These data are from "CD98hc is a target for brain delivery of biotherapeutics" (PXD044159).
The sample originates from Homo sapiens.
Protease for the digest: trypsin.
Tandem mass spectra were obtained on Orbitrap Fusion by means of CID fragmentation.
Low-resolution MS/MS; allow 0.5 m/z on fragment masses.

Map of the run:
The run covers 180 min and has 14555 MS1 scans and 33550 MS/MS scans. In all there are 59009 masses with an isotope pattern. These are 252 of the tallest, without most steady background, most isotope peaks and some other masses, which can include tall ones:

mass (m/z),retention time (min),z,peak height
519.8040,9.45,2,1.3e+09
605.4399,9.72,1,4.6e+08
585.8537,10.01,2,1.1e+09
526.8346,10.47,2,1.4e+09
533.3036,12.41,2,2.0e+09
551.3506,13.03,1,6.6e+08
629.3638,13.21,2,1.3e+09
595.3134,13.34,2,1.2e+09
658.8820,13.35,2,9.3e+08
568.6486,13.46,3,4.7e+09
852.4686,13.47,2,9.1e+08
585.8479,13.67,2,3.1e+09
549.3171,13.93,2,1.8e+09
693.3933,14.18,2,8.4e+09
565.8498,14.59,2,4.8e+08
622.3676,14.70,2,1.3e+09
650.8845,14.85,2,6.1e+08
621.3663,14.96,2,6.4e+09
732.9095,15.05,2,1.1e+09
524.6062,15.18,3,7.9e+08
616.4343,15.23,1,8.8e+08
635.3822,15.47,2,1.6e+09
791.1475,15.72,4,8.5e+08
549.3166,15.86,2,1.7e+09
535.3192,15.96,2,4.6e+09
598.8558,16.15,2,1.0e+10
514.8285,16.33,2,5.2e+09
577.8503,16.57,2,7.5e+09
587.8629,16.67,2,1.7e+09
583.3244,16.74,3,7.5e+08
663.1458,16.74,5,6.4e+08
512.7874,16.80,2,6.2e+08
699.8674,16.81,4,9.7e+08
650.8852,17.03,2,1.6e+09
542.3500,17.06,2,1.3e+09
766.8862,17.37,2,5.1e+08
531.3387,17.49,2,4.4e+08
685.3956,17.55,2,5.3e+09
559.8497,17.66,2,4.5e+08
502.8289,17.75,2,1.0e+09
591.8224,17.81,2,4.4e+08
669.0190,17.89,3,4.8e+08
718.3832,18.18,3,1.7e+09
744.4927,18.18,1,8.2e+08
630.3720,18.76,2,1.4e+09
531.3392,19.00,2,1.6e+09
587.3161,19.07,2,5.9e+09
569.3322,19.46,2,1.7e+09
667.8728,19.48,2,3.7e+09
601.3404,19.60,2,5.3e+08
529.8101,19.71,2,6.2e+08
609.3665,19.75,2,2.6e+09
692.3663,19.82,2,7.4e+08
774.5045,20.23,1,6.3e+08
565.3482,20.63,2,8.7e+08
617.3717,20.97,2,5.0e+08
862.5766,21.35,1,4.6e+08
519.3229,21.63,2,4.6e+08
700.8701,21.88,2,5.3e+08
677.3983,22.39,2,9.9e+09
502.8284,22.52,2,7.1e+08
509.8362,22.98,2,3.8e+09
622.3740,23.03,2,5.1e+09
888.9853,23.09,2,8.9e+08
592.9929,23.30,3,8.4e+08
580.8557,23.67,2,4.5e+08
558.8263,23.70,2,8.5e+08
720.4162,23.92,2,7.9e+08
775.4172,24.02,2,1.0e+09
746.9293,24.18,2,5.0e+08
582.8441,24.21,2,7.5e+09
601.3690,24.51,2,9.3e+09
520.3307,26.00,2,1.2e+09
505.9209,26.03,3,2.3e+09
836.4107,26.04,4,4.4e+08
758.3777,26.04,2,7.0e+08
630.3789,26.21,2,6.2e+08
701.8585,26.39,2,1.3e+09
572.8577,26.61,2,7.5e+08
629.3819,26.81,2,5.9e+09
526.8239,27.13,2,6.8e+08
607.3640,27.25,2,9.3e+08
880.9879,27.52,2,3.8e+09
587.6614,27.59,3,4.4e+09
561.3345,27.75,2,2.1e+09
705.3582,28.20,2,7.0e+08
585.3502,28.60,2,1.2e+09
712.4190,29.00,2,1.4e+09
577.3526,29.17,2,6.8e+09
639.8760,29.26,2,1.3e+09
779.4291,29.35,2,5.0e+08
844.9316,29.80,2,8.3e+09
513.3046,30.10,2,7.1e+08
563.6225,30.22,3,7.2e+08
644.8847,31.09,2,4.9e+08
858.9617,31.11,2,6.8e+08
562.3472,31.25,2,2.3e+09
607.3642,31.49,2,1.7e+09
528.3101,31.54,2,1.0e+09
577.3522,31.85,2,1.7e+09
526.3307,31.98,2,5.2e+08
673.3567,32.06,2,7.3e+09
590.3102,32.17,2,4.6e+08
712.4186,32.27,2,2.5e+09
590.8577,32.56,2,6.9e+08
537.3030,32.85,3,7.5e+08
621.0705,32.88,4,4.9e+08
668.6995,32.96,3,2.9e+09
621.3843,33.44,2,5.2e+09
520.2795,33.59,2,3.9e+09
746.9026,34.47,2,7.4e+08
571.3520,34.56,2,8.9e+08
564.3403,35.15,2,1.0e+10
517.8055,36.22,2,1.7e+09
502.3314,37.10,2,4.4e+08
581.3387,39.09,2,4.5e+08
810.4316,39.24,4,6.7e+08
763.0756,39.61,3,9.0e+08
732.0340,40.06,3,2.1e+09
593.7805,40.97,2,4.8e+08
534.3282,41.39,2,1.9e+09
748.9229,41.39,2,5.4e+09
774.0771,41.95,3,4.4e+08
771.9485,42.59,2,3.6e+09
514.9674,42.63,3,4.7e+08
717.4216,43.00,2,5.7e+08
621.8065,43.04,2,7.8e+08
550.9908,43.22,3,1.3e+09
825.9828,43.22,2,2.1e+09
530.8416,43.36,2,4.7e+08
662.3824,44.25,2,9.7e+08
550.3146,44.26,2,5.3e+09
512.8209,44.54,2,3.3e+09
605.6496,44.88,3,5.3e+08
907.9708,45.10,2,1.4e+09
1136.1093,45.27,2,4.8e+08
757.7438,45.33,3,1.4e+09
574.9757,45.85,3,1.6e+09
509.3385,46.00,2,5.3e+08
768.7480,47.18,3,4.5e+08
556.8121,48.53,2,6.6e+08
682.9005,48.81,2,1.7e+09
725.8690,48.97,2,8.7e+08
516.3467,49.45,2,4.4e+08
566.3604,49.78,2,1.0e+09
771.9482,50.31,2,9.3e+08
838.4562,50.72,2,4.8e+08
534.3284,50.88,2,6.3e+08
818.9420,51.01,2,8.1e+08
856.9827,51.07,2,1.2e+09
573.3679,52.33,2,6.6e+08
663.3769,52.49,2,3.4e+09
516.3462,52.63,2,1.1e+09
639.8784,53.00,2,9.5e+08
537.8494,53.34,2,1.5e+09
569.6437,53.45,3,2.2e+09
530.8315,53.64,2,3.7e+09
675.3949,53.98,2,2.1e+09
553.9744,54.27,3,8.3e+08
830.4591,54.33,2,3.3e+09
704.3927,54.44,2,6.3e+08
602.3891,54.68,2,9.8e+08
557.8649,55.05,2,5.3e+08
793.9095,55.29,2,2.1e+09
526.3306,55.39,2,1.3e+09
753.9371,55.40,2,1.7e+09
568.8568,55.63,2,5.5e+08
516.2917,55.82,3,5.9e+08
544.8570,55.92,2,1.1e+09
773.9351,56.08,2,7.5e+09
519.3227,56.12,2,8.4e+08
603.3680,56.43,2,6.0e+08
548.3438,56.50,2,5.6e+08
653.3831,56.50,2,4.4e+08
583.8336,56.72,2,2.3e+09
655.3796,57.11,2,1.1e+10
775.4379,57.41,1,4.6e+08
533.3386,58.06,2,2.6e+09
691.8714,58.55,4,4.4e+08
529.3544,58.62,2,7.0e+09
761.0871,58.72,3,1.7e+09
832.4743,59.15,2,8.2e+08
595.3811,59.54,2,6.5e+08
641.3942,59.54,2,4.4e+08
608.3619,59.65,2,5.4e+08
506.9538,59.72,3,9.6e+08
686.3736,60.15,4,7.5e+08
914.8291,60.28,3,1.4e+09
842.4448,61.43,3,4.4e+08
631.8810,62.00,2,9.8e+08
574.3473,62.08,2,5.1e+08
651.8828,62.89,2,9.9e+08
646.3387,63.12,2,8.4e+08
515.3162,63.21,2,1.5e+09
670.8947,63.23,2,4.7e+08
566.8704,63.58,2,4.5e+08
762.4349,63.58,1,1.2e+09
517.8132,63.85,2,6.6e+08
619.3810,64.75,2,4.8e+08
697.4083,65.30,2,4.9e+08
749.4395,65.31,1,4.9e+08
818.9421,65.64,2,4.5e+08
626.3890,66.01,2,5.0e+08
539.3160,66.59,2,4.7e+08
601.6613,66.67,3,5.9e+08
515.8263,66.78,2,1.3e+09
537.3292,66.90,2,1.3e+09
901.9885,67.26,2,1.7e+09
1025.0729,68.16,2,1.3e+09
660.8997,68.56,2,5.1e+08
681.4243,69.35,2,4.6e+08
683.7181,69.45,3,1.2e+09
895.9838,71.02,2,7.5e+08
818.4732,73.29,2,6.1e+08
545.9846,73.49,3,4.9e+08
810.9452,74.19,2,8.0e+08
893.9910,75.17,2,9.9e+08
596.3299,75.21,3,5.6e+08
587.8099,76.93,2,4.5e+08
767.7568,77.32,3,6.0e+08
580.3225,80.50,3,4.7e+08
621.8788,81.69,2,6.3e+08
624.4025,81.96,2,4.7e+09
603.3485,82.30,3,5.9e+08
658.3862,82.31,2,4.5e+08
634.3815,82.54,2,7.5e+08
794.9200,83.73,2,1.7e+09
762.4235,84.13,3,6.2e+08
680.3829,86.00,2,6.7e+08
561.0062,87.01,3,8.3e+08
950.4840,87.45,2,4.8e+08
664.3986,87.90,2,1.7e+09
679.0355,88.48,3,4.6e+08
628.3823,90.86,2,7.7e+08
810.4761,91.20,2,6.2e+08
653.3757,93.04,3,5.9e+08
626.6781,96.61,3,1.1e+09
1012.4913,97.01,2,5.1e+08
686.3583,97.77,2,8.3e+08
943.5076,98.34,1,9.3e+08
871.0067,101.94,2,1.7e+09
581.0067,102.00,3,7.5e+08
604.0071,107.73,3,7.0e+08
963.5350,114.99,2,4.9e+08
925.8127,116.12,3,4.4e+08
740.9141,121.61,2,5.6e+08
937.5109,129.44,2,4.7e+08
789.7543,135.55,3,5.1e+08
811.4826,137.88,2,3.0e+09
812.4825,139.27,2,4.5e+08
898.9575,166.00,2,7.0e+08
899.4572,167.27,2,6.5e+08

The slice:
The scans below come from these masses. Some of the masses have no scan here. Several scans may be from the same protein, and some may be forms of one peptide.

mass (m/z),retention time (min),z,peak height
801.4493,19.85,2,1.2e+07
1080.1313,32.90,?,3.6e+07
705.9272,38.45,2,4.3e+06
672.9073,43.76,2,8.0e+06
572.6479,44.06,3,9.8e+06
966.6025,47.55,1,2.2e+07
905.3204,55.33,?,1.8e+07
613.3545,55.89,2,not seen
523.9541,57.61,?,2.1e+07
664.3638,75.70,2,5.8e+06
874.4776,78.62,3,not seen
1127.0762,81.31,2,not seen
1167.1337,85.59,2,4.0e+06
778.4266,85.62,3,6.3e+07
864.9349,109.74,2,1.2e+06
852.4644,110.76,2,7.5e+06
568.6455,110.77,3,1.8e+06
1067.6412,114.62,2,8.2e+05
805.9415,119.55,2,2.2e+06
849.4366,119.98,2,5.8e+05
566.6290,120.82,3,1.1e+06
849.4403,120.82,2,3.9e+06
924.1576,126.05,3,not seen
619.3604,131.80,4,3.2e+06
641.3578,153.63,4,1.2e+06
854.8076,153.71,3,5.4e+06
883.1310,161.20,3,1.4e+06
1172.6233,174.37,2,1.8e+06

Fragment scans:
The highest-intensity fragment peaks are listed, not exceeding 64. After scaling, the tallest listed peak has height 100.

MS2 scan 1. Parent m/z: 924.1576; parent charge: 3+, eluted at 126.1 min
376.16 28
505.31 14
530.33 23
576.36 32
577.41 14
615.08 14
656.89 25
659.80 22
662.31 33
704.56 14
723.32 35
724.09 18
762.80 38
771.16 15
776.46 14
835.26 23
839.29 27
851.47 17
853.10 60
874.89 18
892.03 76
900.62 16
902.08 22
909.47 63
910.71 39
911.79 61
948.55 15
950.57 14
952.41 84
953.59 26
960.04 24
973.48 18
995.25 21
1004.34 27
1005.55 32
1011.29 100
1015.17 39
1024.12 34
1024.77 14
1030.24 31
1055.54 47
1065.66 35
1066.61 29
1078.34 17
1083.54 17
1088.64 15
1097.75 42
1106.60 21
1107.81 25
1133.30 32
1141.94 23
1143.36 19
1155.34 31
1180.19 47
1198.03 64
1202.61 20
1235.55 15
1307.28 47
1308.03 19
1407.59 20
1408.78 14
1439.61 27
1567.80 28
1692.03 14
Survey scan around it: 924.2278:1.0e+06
Best match: [TMT6plex]-ANTVYGLGFASEQHLTQFAEK[TMT6plex] with an M+1 precursor
Reliability: 0.99
Peak annotations: 376.16: y1+, 505.31: y2+, 576.36: y3+, 577.41: y3+ isotope, 723.32: y4+, 851.47: y5+, 853.10: b14++, 900.62: b15-H2O++, 909.47: b15++, 911.79: y14++, 948.55: b7+, 952.41: y6+, 953.59: y6+ isotope, 960.04: b16++, 1005.55: b8+, 1015.17: b17-H2O++, 1024.12: b17++, 1065.66: y7+, 1066.61: y7+ isotope, 1078.34: y17++, 1088.64: b18-H2O++, 1097.75: b18++, 1133.30: b19++, 1198.03: b20++, 1202.61: y8+, 1235.55: y20++, 1439.61: b12+, 1567.80: b13+

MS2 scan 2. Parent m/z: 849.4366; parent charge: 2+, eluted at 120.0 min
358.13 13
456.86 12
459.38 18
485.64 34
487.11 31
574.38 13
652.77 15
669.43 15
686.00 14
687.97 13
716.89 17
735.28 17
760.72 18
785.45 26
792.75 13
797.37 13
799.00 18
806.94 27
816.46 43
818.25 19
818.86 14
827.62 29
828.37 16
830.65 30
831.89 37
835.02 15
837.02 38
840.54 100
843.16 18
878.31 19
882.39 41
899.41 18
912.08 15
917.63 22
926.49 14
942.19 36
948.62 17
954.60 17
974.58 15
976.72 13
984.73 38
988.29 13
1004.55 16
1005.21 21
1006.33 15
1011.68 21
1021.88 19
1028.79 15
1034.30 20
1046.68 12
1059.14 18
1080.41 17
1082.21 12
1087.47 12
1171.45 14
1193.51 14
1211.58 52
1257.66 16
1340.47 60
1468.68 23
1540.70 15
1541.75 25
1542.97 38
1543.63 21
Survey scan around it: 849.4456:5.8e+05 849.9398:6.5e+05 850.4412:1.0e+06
Best match: [TMT6plex]-QQ[Deamidated]SLETAMSFVAR
Reliability: 0.99
Peak annotations: 358.13: b1+, 459.38: a2+, 487.11: b2+, 574.38: b3+, 669.43: b4-H2O+, 816.46: b5+, 840.54: precursor-H2O++, 882.39: y8+, 899.41: b6-H2O+, 917.63: b6+, 988.29: b7+, 1011.68: y9+, 1193.51: y11-H2O+, 1211.58: y11+, 1340.47: y12+

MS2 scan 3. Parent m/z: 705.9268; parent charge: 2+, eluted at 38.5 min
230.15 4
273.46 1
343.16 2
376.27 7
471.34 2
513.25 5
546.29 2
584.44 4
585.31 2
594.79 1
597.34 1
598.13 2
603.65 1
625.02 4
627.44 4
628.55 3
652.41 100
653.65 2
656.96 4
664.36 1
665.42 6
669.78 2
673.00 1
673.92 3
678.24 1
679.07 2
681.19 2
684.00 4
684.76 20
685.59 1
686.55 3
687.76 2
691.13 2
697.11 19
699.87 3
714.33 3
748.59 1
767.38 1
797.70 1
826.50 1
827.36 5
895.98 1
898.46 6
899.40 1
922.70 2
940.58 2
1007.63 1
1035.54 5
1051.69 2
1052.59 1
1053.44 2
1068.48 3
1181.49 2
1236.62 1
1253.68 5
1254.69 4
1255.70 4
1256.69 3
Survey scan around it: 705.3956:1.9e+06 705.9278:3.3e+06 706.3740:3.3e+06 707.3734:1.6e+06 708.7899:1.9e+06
Best match: [TMT6plex]-LQNELAHK[TMT6plex]
Reliability: 0.99
Peak annotations: 343.16: b1+, 376.27: y1+, 513.25: y2+, 584.44: y3+, 714.33: b4+, 827.36: b5+, 898.46: b6+, 899.40: b6+ isotope, 1035.54: b7+, 1068.48: y7+

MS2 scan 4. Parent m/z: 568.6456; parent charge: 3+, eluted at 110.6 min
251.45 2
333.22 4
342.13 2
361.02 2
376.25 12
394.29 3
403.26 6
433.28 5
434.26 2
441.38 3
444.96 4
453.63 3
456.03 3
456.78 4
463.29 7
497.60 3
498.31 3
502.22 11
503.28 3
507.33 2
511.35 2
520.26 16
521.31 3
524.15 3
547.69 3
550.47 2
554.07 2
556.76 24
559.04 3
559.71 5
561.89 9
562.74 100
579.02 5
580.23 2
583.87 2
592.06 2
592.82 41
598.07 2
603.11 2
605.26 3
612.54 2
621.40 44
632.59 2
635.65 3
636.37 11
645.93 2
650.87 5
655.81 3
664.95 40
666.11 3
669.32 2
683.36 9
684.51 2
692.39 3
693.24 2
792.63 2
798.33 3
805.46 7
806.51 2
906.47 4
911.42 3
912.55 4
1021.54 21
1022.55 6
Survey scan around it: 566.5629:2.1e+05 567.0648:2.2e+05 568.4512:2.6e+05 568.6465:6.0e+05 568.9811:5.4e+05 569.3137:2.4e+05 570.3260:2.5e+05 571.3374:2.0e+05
Best match: [TMT6plex]-VEFSLTDYGSK[TMT6plex]
Reliability: 0.99
Peak annotations: 376.25: y1+, 403.26: b5++, 463.29: y2+, 502.22: b7-H2O++ or y3-H2O+, 511.35: b7++, 520.26: y3+, 521.31: y3+ isotope, 562.74: precursor-H2O+++, 592.82: b8++, 605.26: b3+, 621.40: b9++, 664.95: b10++, 683.36: y4+, 684.51: y4+ isotope, 692.39: b4+, 693.24: b4+ isotope, 798.33: y5+, 805.46: b5+, 806.51: b5+ isotope, 906.47: b6+, 1021.54: b7+, 1022.55: b7+ isotope

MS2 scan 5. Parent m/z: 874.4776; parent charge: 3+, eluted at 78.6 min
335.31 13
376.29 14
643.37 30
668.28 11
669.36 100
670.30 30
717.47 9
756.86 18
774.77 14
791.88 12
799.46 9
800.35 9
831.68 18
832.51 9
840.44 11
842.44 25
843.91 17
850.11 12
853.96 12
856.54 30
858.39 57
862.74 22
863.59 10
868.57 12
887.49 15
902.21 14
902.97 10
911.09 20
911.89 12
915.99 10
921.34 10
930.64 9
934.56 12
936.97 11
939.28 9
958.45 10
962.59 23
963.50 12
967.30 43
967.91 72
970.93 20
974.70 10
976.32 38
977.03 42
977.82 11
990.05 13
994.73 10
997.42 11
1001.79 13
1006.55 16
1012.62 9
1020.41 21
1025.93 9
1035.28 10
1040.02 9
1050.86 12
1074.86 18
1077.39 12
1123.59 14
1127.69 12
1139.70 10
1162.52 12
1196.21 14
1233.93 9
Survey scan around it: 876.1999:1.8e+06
Best match: [TMT6plex]-VAVVQHAPSESVDNASMPPVK[TMT6plex] with an M+1 precursor
Reliability: 0.95
Peak annotations: 335.31: y4++, 376.29: y1+, 669.36: y4+, 670.30: y4+ isotope, 717.47: b12++, 774.77: b13++, 800.35: y5+, 843.91: y14++, 858.39: b15-H2O++, 887.49: y6+, 911.09: b16++, 934.56: b7+, 958.45: y7+, 967.91: b17-H2O++ or b17-NH3++, 976.32: b17++

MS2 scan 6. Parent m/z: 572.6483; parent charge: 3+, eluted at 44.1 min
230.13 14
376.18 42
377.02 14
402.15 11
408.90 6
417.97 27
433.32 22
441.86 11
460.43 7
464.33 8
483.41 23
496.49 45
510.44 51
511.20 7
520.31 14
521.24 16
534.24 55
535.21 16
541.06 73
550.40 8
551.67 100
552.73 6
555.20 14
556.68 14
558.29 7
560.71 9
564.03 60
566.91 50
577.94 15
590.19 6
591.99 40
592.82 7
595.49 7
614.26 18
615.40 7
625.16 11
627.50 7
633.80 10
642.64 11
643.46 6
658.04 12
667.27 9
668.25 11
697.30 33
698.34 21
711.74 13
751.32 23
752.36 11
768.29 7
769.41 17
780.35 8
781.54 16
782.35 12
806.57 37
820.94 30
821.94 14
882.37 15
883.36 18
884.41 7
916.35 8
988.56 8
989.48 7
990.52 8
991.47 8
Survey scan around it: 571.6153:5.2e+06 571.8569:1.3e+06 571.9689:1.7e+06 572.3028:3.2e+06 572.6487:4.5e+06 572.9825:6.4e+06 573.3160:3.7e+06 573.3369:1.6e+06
Best match: [TMT6plex]-GDVLHMHYTGK[TMT6plex]
Reliability: 0.99
Peak annotations: 376.18: y1+, 377.02: y1+ isotope, 402.15: b2+, 417.97: y5++, 441.86: b6++, 483.41: y6++, 510.44: b7++, 534.24: y3+, 535.21: y3+ isotope, 551.67: y7++, 566.91: precursor-H2O+++, 591.99: b8++, 614.26: b4+, 615.40: b4+ isotope, 658.04: y9++, 697.30: y4+, 751.32: b5+, 752.36: b5+ isotope, 882.37: b6+

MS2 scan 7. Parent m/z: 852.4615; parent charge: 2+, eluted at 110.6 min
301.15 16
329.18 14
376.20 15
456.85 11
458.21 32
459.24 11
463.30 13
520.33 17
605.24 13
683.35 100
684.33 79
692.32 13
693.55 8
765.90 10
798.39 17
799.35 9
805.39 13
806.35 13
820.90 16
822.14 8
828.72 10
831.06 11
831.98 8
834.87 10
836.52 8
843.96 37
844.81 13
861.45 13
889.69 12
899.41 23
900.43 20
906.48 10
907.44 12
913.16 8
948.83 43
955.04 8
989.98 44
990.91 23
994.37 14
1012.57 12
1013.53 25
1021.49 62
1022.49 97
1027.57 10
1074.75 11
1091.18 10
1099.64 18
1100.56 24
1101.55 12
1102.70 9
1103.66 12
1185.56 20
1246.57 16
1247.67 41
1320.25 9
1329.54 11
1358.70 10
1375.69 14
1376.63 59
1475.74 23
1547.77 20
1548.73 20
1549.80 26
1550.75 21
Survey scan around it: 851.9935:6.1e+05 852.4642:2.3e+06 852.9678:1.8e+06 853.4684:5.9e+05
The same neutral mass as scan 4, in a different charge state and at about the same time. Shared peaks include scan 4's b5+, b6+, b7+, y1+, y2+, y3+, y4+ and y5+.
Best match: [TMT6plex]-VEFSLTDYGSK[TMT6plex]
Reliability: 0.90
Peak annotations: 301.15: a1+, 329.18: b1+, 376.20: y1+, 458.21: b2+, 459.24: b2+ isotope, 463.30: y2+, 520.33: y3+, 605.24: b3+, 683.35: y4+, 692.32: b4+, 798.39: y5+, 799.35: y5+ isotope, 805.39: b5+, 899.41: y6+, 906.48: b6+, 1012.57: y7+, 1021.49: b7+, 1099.64: y8+, 1246.57: y9+, 1375.69: y10+

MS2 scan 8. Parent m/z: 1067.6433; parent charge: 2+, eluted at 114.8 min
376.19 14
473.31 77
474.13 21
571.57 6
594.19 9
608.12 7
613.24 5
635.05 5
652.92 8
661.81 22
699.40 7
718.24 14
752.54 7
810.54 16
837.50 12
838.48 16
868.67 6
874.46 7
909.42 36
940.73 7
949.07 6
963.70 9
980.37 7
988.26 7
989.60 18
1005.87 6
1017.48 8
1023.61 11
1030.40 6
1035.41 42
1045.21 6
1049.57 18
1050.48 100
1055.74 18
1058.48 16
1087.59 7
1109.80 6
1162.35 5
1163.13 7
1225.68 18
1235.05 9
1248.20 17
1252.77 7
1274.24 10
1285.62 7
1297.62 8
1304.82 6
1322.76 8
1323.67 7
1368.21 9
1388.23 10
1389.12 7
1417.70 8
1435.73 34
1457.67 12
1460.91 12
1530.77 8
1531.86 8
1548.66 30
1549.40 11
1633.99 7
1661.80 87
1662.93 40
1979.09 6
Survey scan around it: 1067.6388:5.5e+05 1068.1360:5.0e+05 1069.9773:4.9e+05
Best match: [TMT6plex]-IEGHQDAVTAALLIPK[TMT6plex]
Reliability: 0.90
Peak annotations: 376.19: y1+, 473.31: y2+, 474.13: y2+ isotope, 613.24: y10++, 661.81: b11++ or y11-H2O++, 699.40: y4+, 909.42: b6+, 980.37: b7+, 1055.74: y8+, 1058.48: precursor-H2O++, 1225.68: y10+, 1417.70: b12-H2O+, 1435.73: b12+, 1530.77: b13-H2O+, 1531.86: b13-H2O+ isotope, 1633.99: a14+, 1661.80: b14+, 1662.93: y14+

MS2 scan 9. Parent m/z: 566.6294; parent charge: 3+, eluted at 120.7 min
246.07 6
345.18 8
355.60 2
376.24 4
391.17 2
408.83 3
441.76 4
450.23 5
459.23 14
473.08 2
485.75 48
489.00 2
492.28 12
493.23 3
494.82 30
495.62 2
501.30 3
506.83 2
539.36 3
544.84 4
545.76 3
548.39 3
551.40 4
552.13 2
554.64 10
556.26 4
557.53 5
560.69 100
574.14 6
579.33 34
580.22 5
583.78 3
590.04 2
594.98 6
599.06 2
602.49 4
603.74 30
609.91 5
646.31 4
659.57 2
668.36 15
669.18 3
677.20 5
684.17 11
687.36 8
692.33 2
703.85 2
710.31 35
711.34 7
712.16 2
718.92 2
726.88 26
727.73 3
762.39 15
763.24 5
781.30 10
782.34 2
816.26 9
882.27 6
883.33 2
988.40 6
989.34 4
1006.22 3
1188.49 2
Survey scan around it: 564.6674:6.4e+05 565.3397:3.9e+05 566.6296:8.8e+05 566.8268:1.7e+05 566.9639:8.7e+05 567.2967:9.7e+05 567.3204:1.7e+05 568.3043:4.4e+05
Same neutral mass as scan 2, in a different charge state. A modification may sit on another residue here, which would move the fragments between the two sites. The peaks in common include scan 2's b3+, b5+, b7+ and y8+.
Best match: [TMT6plex]-Q[Deamidated]QSLETAMSFVAR
Reliability: 0.85
Close rivals: [TMT6plex]-QQ[Deamidated]SLETAMSFVAR (0.15)
Too few site-determining ions to place the modification firmly.
Peak annotations under the best match: 246.07: y2+, 345.18: y3+, 355.60: y6++, 441.76: y8++, 459.23: a2+ or b6++, 485.75: b7-H2O++, 492.28: y4+, 493.23: y4+ isotope, 494.82: b7++, 556.26: b3-H2O+, 574.14: b3+, 579.33: y5+, 580.22: y5+ isotope, 603.74: b9++, 668.36: b10-H2O++, 687.36: b4+, 710.31: y6+, 711.34: y6+ isotope, 726.88: b11++, 762.39: b12++, 781.30: y7+, 782.34: y7+ isotope, 816.26: b5+, 882.27: y8+, 883.33: y8+ isotope, 988.40: b7+, 989.34: b7+ isotope

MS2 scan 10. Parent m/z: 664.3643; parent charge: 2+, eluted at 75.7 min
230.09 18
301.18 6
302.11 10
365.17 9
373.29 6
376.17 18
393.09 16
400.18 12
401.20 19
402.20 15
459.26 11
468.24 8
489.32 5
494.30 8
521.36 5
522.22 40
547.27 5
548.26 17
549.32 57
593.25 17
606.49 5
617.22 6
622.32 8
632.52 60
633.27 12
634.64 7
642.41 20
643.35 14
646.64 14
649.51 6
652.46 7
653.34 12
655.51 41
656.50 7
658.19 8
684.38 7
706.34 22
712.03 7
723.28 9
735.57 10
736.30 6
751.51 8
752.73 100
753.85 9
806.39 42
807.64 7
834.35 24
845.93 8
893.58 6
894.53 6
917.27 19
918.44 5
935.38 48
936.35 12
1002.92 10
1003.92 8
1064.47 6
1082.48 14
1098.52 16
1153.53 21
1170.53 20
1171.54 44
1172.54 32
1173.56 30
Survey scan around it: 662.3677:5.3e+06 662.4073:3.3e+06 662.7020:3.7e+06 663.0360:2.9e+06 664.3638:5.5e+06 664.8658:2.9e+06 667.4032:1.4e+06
Best match: [TMT6plex]-YEALQTFAR
Reliability: 0.99
Peak annotations: 365.17: a1+, 376.17: y3-NH3+, 393.09: y3+ or b1+, 468.24: y8++, 522.22: b2+, 593.25: b3+, 622.32: y5+, 655.51: precursor-H2O++, 706.34: b4+, 806.39: y7+, 834.35: b5+, 935.38: y8+, 936.35: y8+ isotope, 1064.47: b7-H2O+, 1082.48: b7+, 1153.53: b8+

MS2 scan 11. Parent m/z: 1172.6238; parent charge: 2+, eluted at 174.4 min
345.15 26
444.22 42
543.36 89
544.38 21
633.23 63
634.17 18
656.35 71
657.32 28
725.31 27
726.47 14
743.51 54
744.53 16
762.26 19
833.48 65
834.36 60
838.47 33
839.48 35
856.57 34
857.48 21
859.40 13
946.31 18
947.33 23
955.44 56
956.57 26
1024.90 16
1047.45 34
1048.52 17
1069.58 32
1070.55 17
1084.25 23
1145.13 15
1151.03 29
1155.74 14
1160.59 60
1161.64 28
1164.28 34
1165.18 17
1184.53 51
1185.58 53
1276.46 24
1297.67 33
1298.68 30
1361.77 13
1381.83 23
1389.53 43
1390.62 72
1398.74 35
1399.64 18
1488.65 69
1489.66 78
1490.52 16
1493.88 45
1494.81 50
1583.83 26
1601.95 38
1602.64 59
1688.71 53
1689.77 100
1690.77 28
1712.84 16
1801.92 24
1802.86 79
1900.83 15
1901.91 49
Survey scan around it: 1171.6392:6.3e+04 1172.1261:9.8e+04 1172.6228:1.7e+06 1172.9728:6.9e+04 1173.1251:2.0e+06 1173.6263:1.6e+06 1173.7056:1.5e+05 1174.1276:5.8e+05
Best match: [TMT6plex]-DVVLSIVNDLTIAESNC[Carbamidomethyl]PR
Reliability: 0.99
Peak annotations: 345.15: b1+, 444.22: b2+, 543.36: b3+, 544.38: b3+ isotope, 633.23: y5+, 634.17: y5+ isotope, 656.35: b4+, 657.32: b4+ isotope, 725.31: b5-H2O+, 726.47: b5-H2O+ isotope, 743.51: b5+, 744.53: b5+ isotope, 762.26: y6+, 833.48: y7+, 838.47: b6-H2O+, 856.57: b6+, 857.48: b6+ isotope, 946.31: y8+, 955.44: b7+, 956.57: b7+ isotope, 1047.45: y9+, 1048.52: y9+ isotope, 1069.58: b8+, 1070.55: b8+ isotope, 1160.59: y10+, 1161.64: y10+ isotope, 1184.53: b9+, 1297.67: b10+, 1298.68: b10+ isotope, 1381.83: b11-NH3+, 1389.53: y12+, 1398.74: b11+, 1399.64: b11+ isotope, 1488.65: y13+, 1489.66: y13+ isotope, 1493.88: b12-H2O+, 1583.83: y14-H2O+, 1601.95: y14+, 1688.71: y15+, 1801.92: y16+, 1900.83: y17+

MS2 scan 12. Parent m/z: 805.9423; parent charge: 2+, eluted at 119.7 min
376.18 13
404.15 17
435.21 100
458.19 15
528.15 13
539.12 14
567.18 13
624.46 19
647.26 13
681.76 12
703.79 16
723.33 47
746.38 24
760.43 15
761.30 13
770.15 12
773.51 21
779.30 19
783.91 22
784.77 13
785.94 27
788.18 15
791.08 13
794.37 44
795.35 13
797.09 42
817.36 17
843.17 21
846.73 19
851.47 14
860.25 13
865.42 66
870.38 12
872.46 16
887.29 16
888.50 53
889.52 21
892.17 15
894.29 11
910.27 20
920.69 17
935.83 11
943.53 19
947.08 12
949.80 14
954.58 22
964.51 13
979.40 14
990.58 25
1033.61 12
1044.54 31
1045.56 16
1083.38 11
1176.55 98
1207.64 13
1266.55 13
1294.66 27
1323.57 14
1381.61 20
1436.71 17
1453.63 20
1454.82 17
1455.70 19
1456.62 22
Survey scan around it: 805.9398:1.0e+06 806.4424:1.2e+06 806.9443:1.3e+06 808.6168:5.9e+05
Best match: [TMT6plex]-SSYGVAAPVDFLR
Reliability: 0.99
Peak annotations: 376.18: a2+, 404.15: b2+, 435.21: y3+, 567.18: b3+, 723.33: b5+, 746.38: y6+, 794.37: b6+, 795.35: b6+ isotope, 797.09: precursor-H2O++, 817.36: y7+, 865.42: b7+, 888.50: y8+, 889.52: y8+ isotope, 1044.54: y10+, 1045.56: y10+ isotope, 1176.55: b10+, 1207.64: y11+, 1294.66: y12+, 1323.57: b11+, 1436.71: b12+

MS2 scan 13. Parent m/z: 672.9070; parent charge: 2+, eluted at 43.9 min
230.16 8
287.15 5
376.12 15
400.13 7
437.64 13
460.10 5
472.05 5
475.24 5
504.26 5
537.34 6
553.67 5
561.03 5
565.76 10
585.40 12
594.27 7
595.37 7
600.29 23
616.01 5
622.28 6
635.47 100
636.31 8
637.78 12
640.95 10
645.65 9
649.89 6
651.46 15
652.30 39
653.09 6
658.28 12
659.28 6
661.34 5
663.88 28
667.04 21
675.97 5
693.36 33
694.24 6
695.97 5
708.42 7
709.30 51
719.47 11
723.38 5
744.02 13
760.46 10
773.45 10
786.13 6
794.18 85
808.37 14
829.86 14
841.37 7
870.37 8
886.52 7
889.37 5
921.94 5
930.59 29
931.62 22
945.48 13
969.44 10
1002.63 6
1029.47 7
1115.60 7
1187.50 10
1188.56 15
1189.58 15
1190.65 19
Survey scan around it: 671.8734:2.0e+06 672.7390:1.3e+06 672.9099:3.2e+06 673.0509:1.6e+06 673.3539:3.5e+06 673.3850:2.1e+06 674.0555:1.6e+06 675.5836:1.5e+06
Best match: [TMT6plex]-GIHDAFVK[TMT6plex]
Reliability: 0.99
Peak annotations: 287.15: b1+, 376.12: y1+, 400.13: b2+, 475.24: y2+, 537.34: b3+, 622.28: y3+, 652.30: b4+, 663.88: precursor-H2O++, 693.36: y4+, 694.24: y4+ isotope, 723.38: b5+, 808.37: y5+, 870.37: b6+, 945.48: y6+, 969.44: b7+

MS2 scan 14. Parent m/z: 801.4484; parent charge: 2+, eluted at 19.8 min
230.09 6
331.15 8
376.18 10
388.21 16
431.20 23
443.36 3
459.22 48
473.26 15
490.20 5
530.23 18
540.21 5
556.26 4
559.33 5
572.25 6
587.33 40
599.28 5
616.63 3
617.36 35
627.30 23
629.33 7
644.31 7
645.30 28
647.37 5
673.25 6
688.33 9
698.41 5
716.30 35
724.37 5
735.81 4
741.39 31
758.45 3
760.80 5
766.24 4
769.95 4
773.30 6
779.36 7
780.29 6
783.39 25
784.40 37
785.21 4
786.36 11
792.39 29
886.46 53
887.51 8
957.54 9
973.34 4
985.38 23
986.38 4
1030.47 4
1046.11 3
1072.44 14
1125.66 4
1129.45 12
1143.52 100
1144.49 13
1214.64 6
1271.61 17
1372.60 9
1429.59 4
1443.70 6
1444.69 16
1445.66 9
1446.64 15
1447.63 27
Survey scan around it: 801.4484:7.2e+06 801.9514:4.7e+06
Best match: [TMT6plex]-QDGNEIVSGPK[TMT6plex]
Reliability: 0.99
Peak annotations: 376.18: y1+, 473.26: y2+, 530.23: y3+ or b3+, 556.26: y9-H2O++, 599.28: y4-H2O+, 617.36: y4+, 627.30: b4-NH3+, 644.31: b4+, 698.41: y5-H2O+, 716.30: y5+, 773.30: b5+, 792.39: precursor-H2O++, 886.46: b6+, 887.51: b6+ isotope, 985.38: b7+, 986.38: b7+ isotope, 1072.44: b8+ or y8+, 1129.45: b9+ or y9+

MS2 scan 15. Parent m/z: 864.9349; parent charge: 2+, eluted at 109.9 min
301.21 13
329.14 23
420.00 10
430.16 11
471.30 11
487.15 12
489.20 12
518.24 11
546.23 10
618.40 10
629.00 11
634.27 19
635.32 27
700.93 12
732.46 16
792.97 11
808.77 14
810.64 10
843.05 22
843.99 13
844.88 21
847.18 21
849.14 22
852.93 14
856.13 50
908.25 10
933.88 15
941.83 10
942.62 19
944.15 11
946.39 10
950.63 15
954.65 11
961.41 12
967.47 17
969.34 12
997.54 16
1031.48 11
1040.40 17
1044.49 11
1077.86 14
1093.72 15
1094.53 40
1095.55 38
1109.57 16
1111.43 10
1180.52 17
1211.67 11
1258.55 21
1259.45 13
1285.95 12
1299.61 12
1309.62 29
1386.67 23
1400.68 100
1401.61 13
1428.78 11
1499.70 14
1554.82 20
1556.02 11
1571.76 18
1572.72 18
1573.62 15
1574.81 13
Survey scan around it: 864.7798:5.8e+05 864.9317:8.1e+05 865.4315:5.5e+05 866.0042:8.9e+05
Best match: [TMT6plex]-LQFNETFAEMNR
Reliability: 0.99
Peak annotations: 420.00: y3+, 471.30: b2+, 618.40: b3+, 732.46: b4+, 856.13: precursor-H2O++, 997.54: y8+, 1094.53: y9-NH3+, 1109.57: b7+, 1111.43: y9+, 1180.52: b8+, 1258.55: y10+, 1259.45: y10+ isotope, 1309.62: b9+, 1386.67: y11+, 1554.82: b11+, 1556.02: b11+ isotope

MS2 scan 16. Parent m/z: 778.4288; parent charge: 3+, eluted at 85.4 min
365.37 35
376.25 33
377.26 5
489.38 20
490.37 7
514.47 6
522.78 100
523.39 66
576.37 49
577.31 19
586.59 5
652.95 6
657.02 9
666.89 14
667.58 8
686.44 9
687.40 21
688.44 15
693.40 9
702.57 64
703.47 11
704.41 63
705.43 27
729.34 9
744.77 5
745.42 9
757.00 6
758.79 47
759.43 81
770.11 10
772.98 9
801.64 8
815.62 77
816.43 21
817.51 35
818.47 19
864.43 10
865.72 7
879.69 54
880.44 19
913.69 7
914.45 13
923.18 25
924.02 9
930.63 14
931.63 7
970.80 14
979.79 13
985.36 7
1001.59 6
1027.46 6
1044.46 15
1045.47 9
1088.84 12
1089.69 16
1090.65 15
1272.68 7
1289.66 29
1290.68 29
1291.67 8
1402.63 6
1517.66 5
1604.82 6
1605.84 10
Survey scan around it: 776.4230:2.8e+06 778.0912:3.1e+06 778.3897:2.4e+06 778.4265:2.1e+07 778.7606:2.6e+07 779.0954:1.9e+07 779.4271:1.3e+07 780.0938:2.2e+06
Best match: [TMT6plex]-GNRGDSIDQC[Carbamidomethyl]ALIQSIK[TMT6plex]
Reliability: 0.98
Peak annotations: 365.37: b5++, 376.25: y1+, 377.26: y1+ isotope, 489.38: y2+, 490.37: y2+ isotope, 522.78: b8++, 576.37: y3+, 577.31: y3+ isotope, 666.89: b10++, 686.44: y4-H2O+, 687.40: y4-NH3+, 693.40: b11-H2O++, 702.57: b11++, 704.41: y4+, 705.43: y4+ isotope, 729.34: b5+, 758.79: b12++, 759.43: y11++, 815.62: b13++, 817.51: y5+, 818.47: y5+ isotope, 879.69: b14++, 880.44: y14-NH3++ or y14-H2O++, 914.45: b15-NH3++ or b15-H2O++, 923.18: b15++, 930.63: y6+, 931.63: y6+ isotope, 979.79: b16++, 1001.59: y7+, 1027.46: b8-NH3+, 1044.46: b8+, 1045.47: b8+ isotope, 1272.68: y9-NH3+, 1289.66: y9+, 1290.68: y9+ isotope, 1604.82: y12+

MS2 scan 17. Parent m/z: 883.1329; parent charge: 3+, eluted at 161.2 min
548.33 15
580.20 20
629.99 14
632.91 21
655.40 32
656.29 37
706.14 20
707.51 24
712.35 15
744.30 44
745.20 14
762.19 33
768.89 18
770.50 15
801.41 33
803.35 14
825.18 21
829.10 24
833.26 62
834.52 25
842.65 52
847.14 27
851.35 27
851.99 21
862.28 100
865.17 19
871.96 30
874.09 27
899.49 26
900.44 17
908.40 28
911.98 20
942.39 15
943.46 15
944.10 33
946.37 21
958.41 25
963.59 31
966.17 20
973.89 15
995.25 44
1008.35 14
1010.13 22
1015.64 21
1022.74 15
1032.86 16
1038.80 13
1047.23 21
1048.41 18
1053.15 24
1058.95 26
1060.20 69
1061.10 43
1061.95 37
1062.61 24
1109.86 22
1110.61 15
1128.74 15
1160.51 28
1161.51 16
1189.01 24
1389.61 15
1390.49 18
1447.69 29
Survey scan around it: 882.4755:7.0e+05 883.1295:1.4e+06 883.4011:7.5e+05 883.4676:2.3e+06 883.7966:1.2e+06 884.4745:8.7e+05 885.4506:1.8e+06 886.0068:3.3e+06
Compared with scan 11, this peptide measures about 303.14 Da heavier. Recurring here: that scan's y6+, y7+, y8+, y9+, y10+ and y12+.
Best match: [TMT6plex]-M[Oxidation]RDVVLSIVNDLTIAESNC[Carbamidomethyl]PR
Reliability: 0.90
Peak annotations: 744.30: b11++, 762.19: y6+, 801.41: y14++ or b12++, 833.26: y7+, 842.65: b13-H2O++, 851.35: b13++, 908.40: b14++, 943.46: b15++, 946.37: y8+, 1008.35: b16++, 1047.23: y9+, 1160.51: y10+, 1161.51: y10+ isotope, 1189.01: b19++, 1389.61: y12+

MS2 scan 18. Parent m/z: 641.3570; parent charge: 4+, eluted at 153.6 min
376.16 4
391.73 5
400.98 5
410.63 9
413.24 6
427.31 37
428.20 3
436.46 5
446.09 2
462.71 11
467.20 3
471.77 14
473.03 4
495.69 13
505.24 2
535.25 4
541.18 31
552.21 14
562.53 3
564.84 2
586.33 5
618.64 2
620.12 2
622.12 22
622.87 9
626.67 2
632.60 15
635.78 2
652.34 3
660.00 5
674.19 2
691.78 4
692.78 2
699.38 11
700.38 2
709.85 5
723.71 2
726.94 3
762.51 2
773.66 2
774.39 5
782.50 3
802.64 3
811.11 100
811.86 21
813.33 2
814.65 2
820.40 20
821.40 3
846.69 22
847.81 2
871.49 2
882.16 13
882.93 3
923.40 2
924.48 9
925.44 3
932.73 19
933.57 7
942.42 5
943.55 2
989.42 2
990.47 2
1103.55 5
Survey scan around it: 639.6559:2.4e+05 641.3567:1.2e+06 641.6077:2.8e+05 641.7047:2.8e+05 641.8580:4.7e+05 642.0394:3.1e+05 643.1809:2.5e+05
Best match: [TMT6plex]-QDLLTAAPASEIAEGLNLHTIR
Reliability: 0.99
Peak annotations: 462.71: y8++ or b7-H2O++, 471.77: b7++, 541.18: y15+++, 586.33: b3+, 622.12: y18+++, 699.38: b4+, 700.38: b4+ isotope, 726.94: y13++, 762.51: y14++, 782.50: b5-H2O+, 811.11: y15++, 820.40: b14++, 846.69: y16++, 871.49: b6+, 882.16: y17++, 924.48: b7-H2O+, 932.73: y18++, 942.42: b7+, 943.55: b7+ isotope

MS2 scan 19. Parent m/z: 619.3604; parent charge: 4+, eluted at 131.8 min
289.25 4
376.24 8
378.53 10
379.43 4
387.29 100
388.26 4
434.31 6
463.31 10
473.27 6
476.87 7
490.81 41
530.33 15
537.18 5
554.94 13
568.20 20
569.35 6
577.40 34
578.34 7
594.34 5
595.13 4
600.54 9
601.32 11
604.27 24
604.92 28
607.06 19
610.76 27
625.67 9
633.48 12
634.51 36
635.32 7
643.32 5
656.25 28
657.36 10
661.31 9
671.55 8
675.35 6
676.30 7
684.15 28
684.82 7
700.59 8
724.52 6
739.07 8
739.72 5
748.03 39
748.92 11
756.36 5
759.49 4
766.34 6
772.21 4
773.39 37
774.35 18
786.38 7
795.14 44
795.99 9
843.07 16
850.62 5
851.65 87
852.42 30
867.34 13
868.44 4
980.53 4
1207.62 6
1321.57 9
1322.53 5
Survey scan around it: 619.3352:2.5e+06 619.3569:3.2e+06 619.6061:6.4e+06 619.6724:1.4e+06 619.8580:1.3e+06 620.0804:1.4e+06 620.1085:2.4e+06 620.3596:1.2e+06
Best match: [TMT6plex]-APEEPNIQVNPLGIPVNSK[TMT6plex]
Reliability: 0.90
Peak annotations: 289.25: y3++, 376.24: y1+, 387.29: y5++, 463.31: y2+, 490.81: b7++, 554.94: b8++, 577.40: y3+ or y9++, 604.27: b9++, 634.51: y10++, 656.25: b4+, 657.36: b4+ isotope, 661.31: b10++, 676.30: y4+, 684.15: y11++, 739.07: y12-H2O++, 748.03: y12++, 756.36: y5-NH3+, 766.34: b12++, 773.39: y5+, 774.35: y5+ isotope, 795.14: b13++, 851.65: b14++, 867.34: b6+, 980.53: b7+, 1207.62: b9+, 1321.57: b10+, 1322.53: b10+ isotope

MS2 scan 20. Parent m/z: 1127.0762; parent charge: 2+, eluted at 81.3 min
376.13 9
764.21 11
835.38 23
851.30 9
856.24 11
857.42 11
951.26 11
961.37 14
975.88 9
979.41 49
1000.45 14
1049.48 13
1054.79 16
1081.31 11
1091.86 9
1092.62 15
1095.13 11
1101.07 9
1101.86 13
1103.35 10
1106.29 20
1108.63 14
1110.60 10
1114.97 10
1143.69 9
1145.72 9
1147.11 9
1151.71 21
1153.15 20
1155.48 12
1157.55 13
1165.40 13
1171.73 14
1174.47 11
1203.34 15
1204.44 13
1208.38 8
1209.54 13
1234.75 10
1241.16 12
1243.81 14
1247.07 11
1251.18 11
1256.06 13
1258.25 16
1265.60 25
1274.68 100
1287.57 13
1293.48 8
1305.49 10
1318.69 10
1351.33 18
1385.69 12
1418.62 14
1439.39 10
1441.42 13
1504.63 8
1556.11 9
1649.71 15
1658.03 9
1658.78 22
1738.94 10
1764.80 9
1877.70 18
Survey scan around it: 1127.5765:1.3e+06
Best match: [TMT6plex]-C[Carbamidomethyl]TLC[Carbamidomethyl]SQPGATIGC[Carbamidomethyl]EIK[TMT6plex]
Reliability: 0.99
Peak annotations: 376.13: y1+, 764.21: b4+, 835.38: y5+, 851.30: b5+, 961.37: b6-H2O+, 979.41: b6+, 1049.48: y7+, 1274.68: y10+, 1287.57: b10-H2O+, 1305.49: b10+, 1385.69: y11-NH3+, 1418.62: b11+, 1649.71: y13+, 1764.80: b14+, 1877.70: b15+

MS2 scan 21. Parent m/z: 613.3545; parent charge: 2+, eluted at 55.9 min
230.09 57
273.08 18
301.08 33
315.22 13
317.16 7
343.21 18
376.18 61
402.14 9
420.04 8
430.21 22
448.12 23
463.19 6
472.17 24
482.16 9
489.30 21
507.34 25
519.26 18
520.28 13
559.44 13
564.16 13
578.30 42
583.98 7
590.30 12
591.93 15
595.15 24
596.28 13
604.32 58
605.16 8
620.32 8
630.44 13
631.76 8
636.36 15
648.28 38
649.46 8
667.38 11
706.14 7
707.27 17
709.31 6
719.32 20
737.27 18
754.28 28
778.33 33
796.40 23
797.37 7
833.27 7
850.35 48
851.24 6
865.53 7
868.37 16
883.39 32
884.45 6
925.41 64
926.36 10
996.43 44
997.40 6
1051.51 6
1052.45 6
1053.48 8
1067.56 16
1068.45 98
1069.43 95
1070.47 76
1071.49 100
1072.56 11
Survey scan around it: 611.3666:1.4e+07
Best match: [TMT6plex]-AFAEAMK[TMT6plex]
Reliability: 0.99
Peak annotations: 273.08: a1+, 301.08: b1+, 376.18: y1+, 430.21: b2-H2O+, 448.12: b2+, 463.19: y6++, 489.30: y2-H2O+, 507.34: y2+, 519.26: b3+, 578.30: y3+, 604.32: precursor-H2O++, 620.32: a4+, 648.28: b4+, 649.46: b4+ isotope, 707.27: y4+, 719.32: b5+, 778.33: y5+, 850.35: b6+, 851.24: b6+ isotope, 925.41: y6+, 926.36: y6+ isotope

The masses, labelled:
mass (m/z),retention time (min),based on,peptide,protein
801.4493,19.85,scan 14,[TMT6plex]-QDGNEIVSGPK[TMT6plex],TTN
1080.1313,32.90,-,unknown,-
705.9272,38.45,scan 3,[TMT6plex]-LQNELAHK[TMT6plex],UACA
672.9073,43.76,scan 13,[TMT6plex]-GIHDAFVK[TMT6plex],ALDH5A1
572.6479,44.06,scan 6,[TMT6plex]-GDVLHMHYTGK[TMT6plex],FKBP2
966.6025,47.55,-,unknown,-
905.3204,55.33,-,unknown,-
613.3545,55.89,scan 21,[TMT6plex]-AFAEAMK[TMT6plex],ALDH5A1
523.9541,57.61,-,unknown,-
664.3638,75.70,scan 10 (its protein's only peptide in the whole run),[TMT6plex]-YEALQTFAR,MAFG (or a close relative) (rests on one peptide)
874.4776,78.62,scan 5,[TMT6plex]-VAVVQHAPSESVDNASMPPVK[TMT6plex] with an M+1 precursor,COL6A3
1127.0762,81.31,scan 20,[TMT6plex]-C[Carbamidomethyl]TLC[Carbamidomethyl]SQPGATIGC[Carbamidomethyl]EIK[TMT6plex],PHF6
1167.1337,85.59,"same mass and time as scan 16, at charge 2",[TMT6plex]-GNRGDSIDQC[Carbamidomethyl]ALIQSIK[TMT6plex],COL6A3
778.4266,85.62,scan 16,[TMT6plex]-GNRGDSIDQC[Carbamidomethyl]ALIQSIK[TMT6plex],COL6A3
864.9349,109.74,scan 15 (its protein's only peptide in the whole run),[TMT6plex]-LQFNETFAEMNR,COX4I2 (rests on one peptide)
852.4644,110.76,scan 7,[TMT6plex]-VEFSLTDYGSK[TMT6plex],COL6A3
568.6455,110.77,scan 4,[TMT6plex]-VEFSLTDYGSK[TMT6plex],COL6A3
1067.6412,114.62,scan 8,[TMT6plex]-IEGHQDAVTAALLIPK[TMT6plex],WDFY1
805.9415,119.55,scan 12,[TMT6plex]-SSYGVAAPVDFLR,PITPNM1
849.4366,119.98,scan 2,[TMT6plex]-QQ[Deamidated]SLETAMSFVAR,COL6A3
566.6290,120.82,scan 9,[TMT6plex]-Q[Deamidated]QSLETAMSFVAR (site uncertain),COL6A3
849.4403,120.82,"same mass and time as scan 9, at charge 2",[TMT6plex]-Q[Deamidated]QSLETAMSFVAR (site uncertain),COL6A3
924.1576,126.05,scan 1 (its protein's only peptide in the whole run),[TMT6plex]-ANTVYGLGFASEQHLTQFAEK[TMT6plex] with an M+1 precursor,HOMER3 (rests on one peptide)
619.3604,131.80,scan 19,[TMT6plex]-APEEPNIQVNPLGIPVNSK[TMT6plex],MCAM
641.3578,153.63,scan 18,[TMT6plex]-QDLLTAAPASEIAEGLNLHTIR,ARL3
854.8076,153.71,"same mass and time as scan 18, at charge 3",[TMT6plex]-QDLLTAAPASEIAEGLNLHTIR,ARL3
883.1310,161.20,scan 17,[TMT6plex]-M[Oxidation]RDVVLSIVNDLTIAESNC[Carbamidomethyl]PR,COL6A3
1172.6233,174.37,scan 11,[TMT6plex]-DVVLSIVNDLTIAESNC[Carbamidomethyl]PR,COL6A3

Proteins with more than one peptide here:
- Scans 2, 4, 5, 7, 9, 11, 16 and 17: 6 peptides of Collagen alpha-3(VI) chain (COL6A3, P12111). These scans cover residues 2368-2384, 2421-2441, 2484-2496 and 2664-2695 of its 3177 residues.
- Scans 13 and 21: 2 peptides of Succinate-semialdehyde dehydrogenase, mitochondrial (ALDH5A1, P51649). These scans cover residues 351-365 of its 535 residues.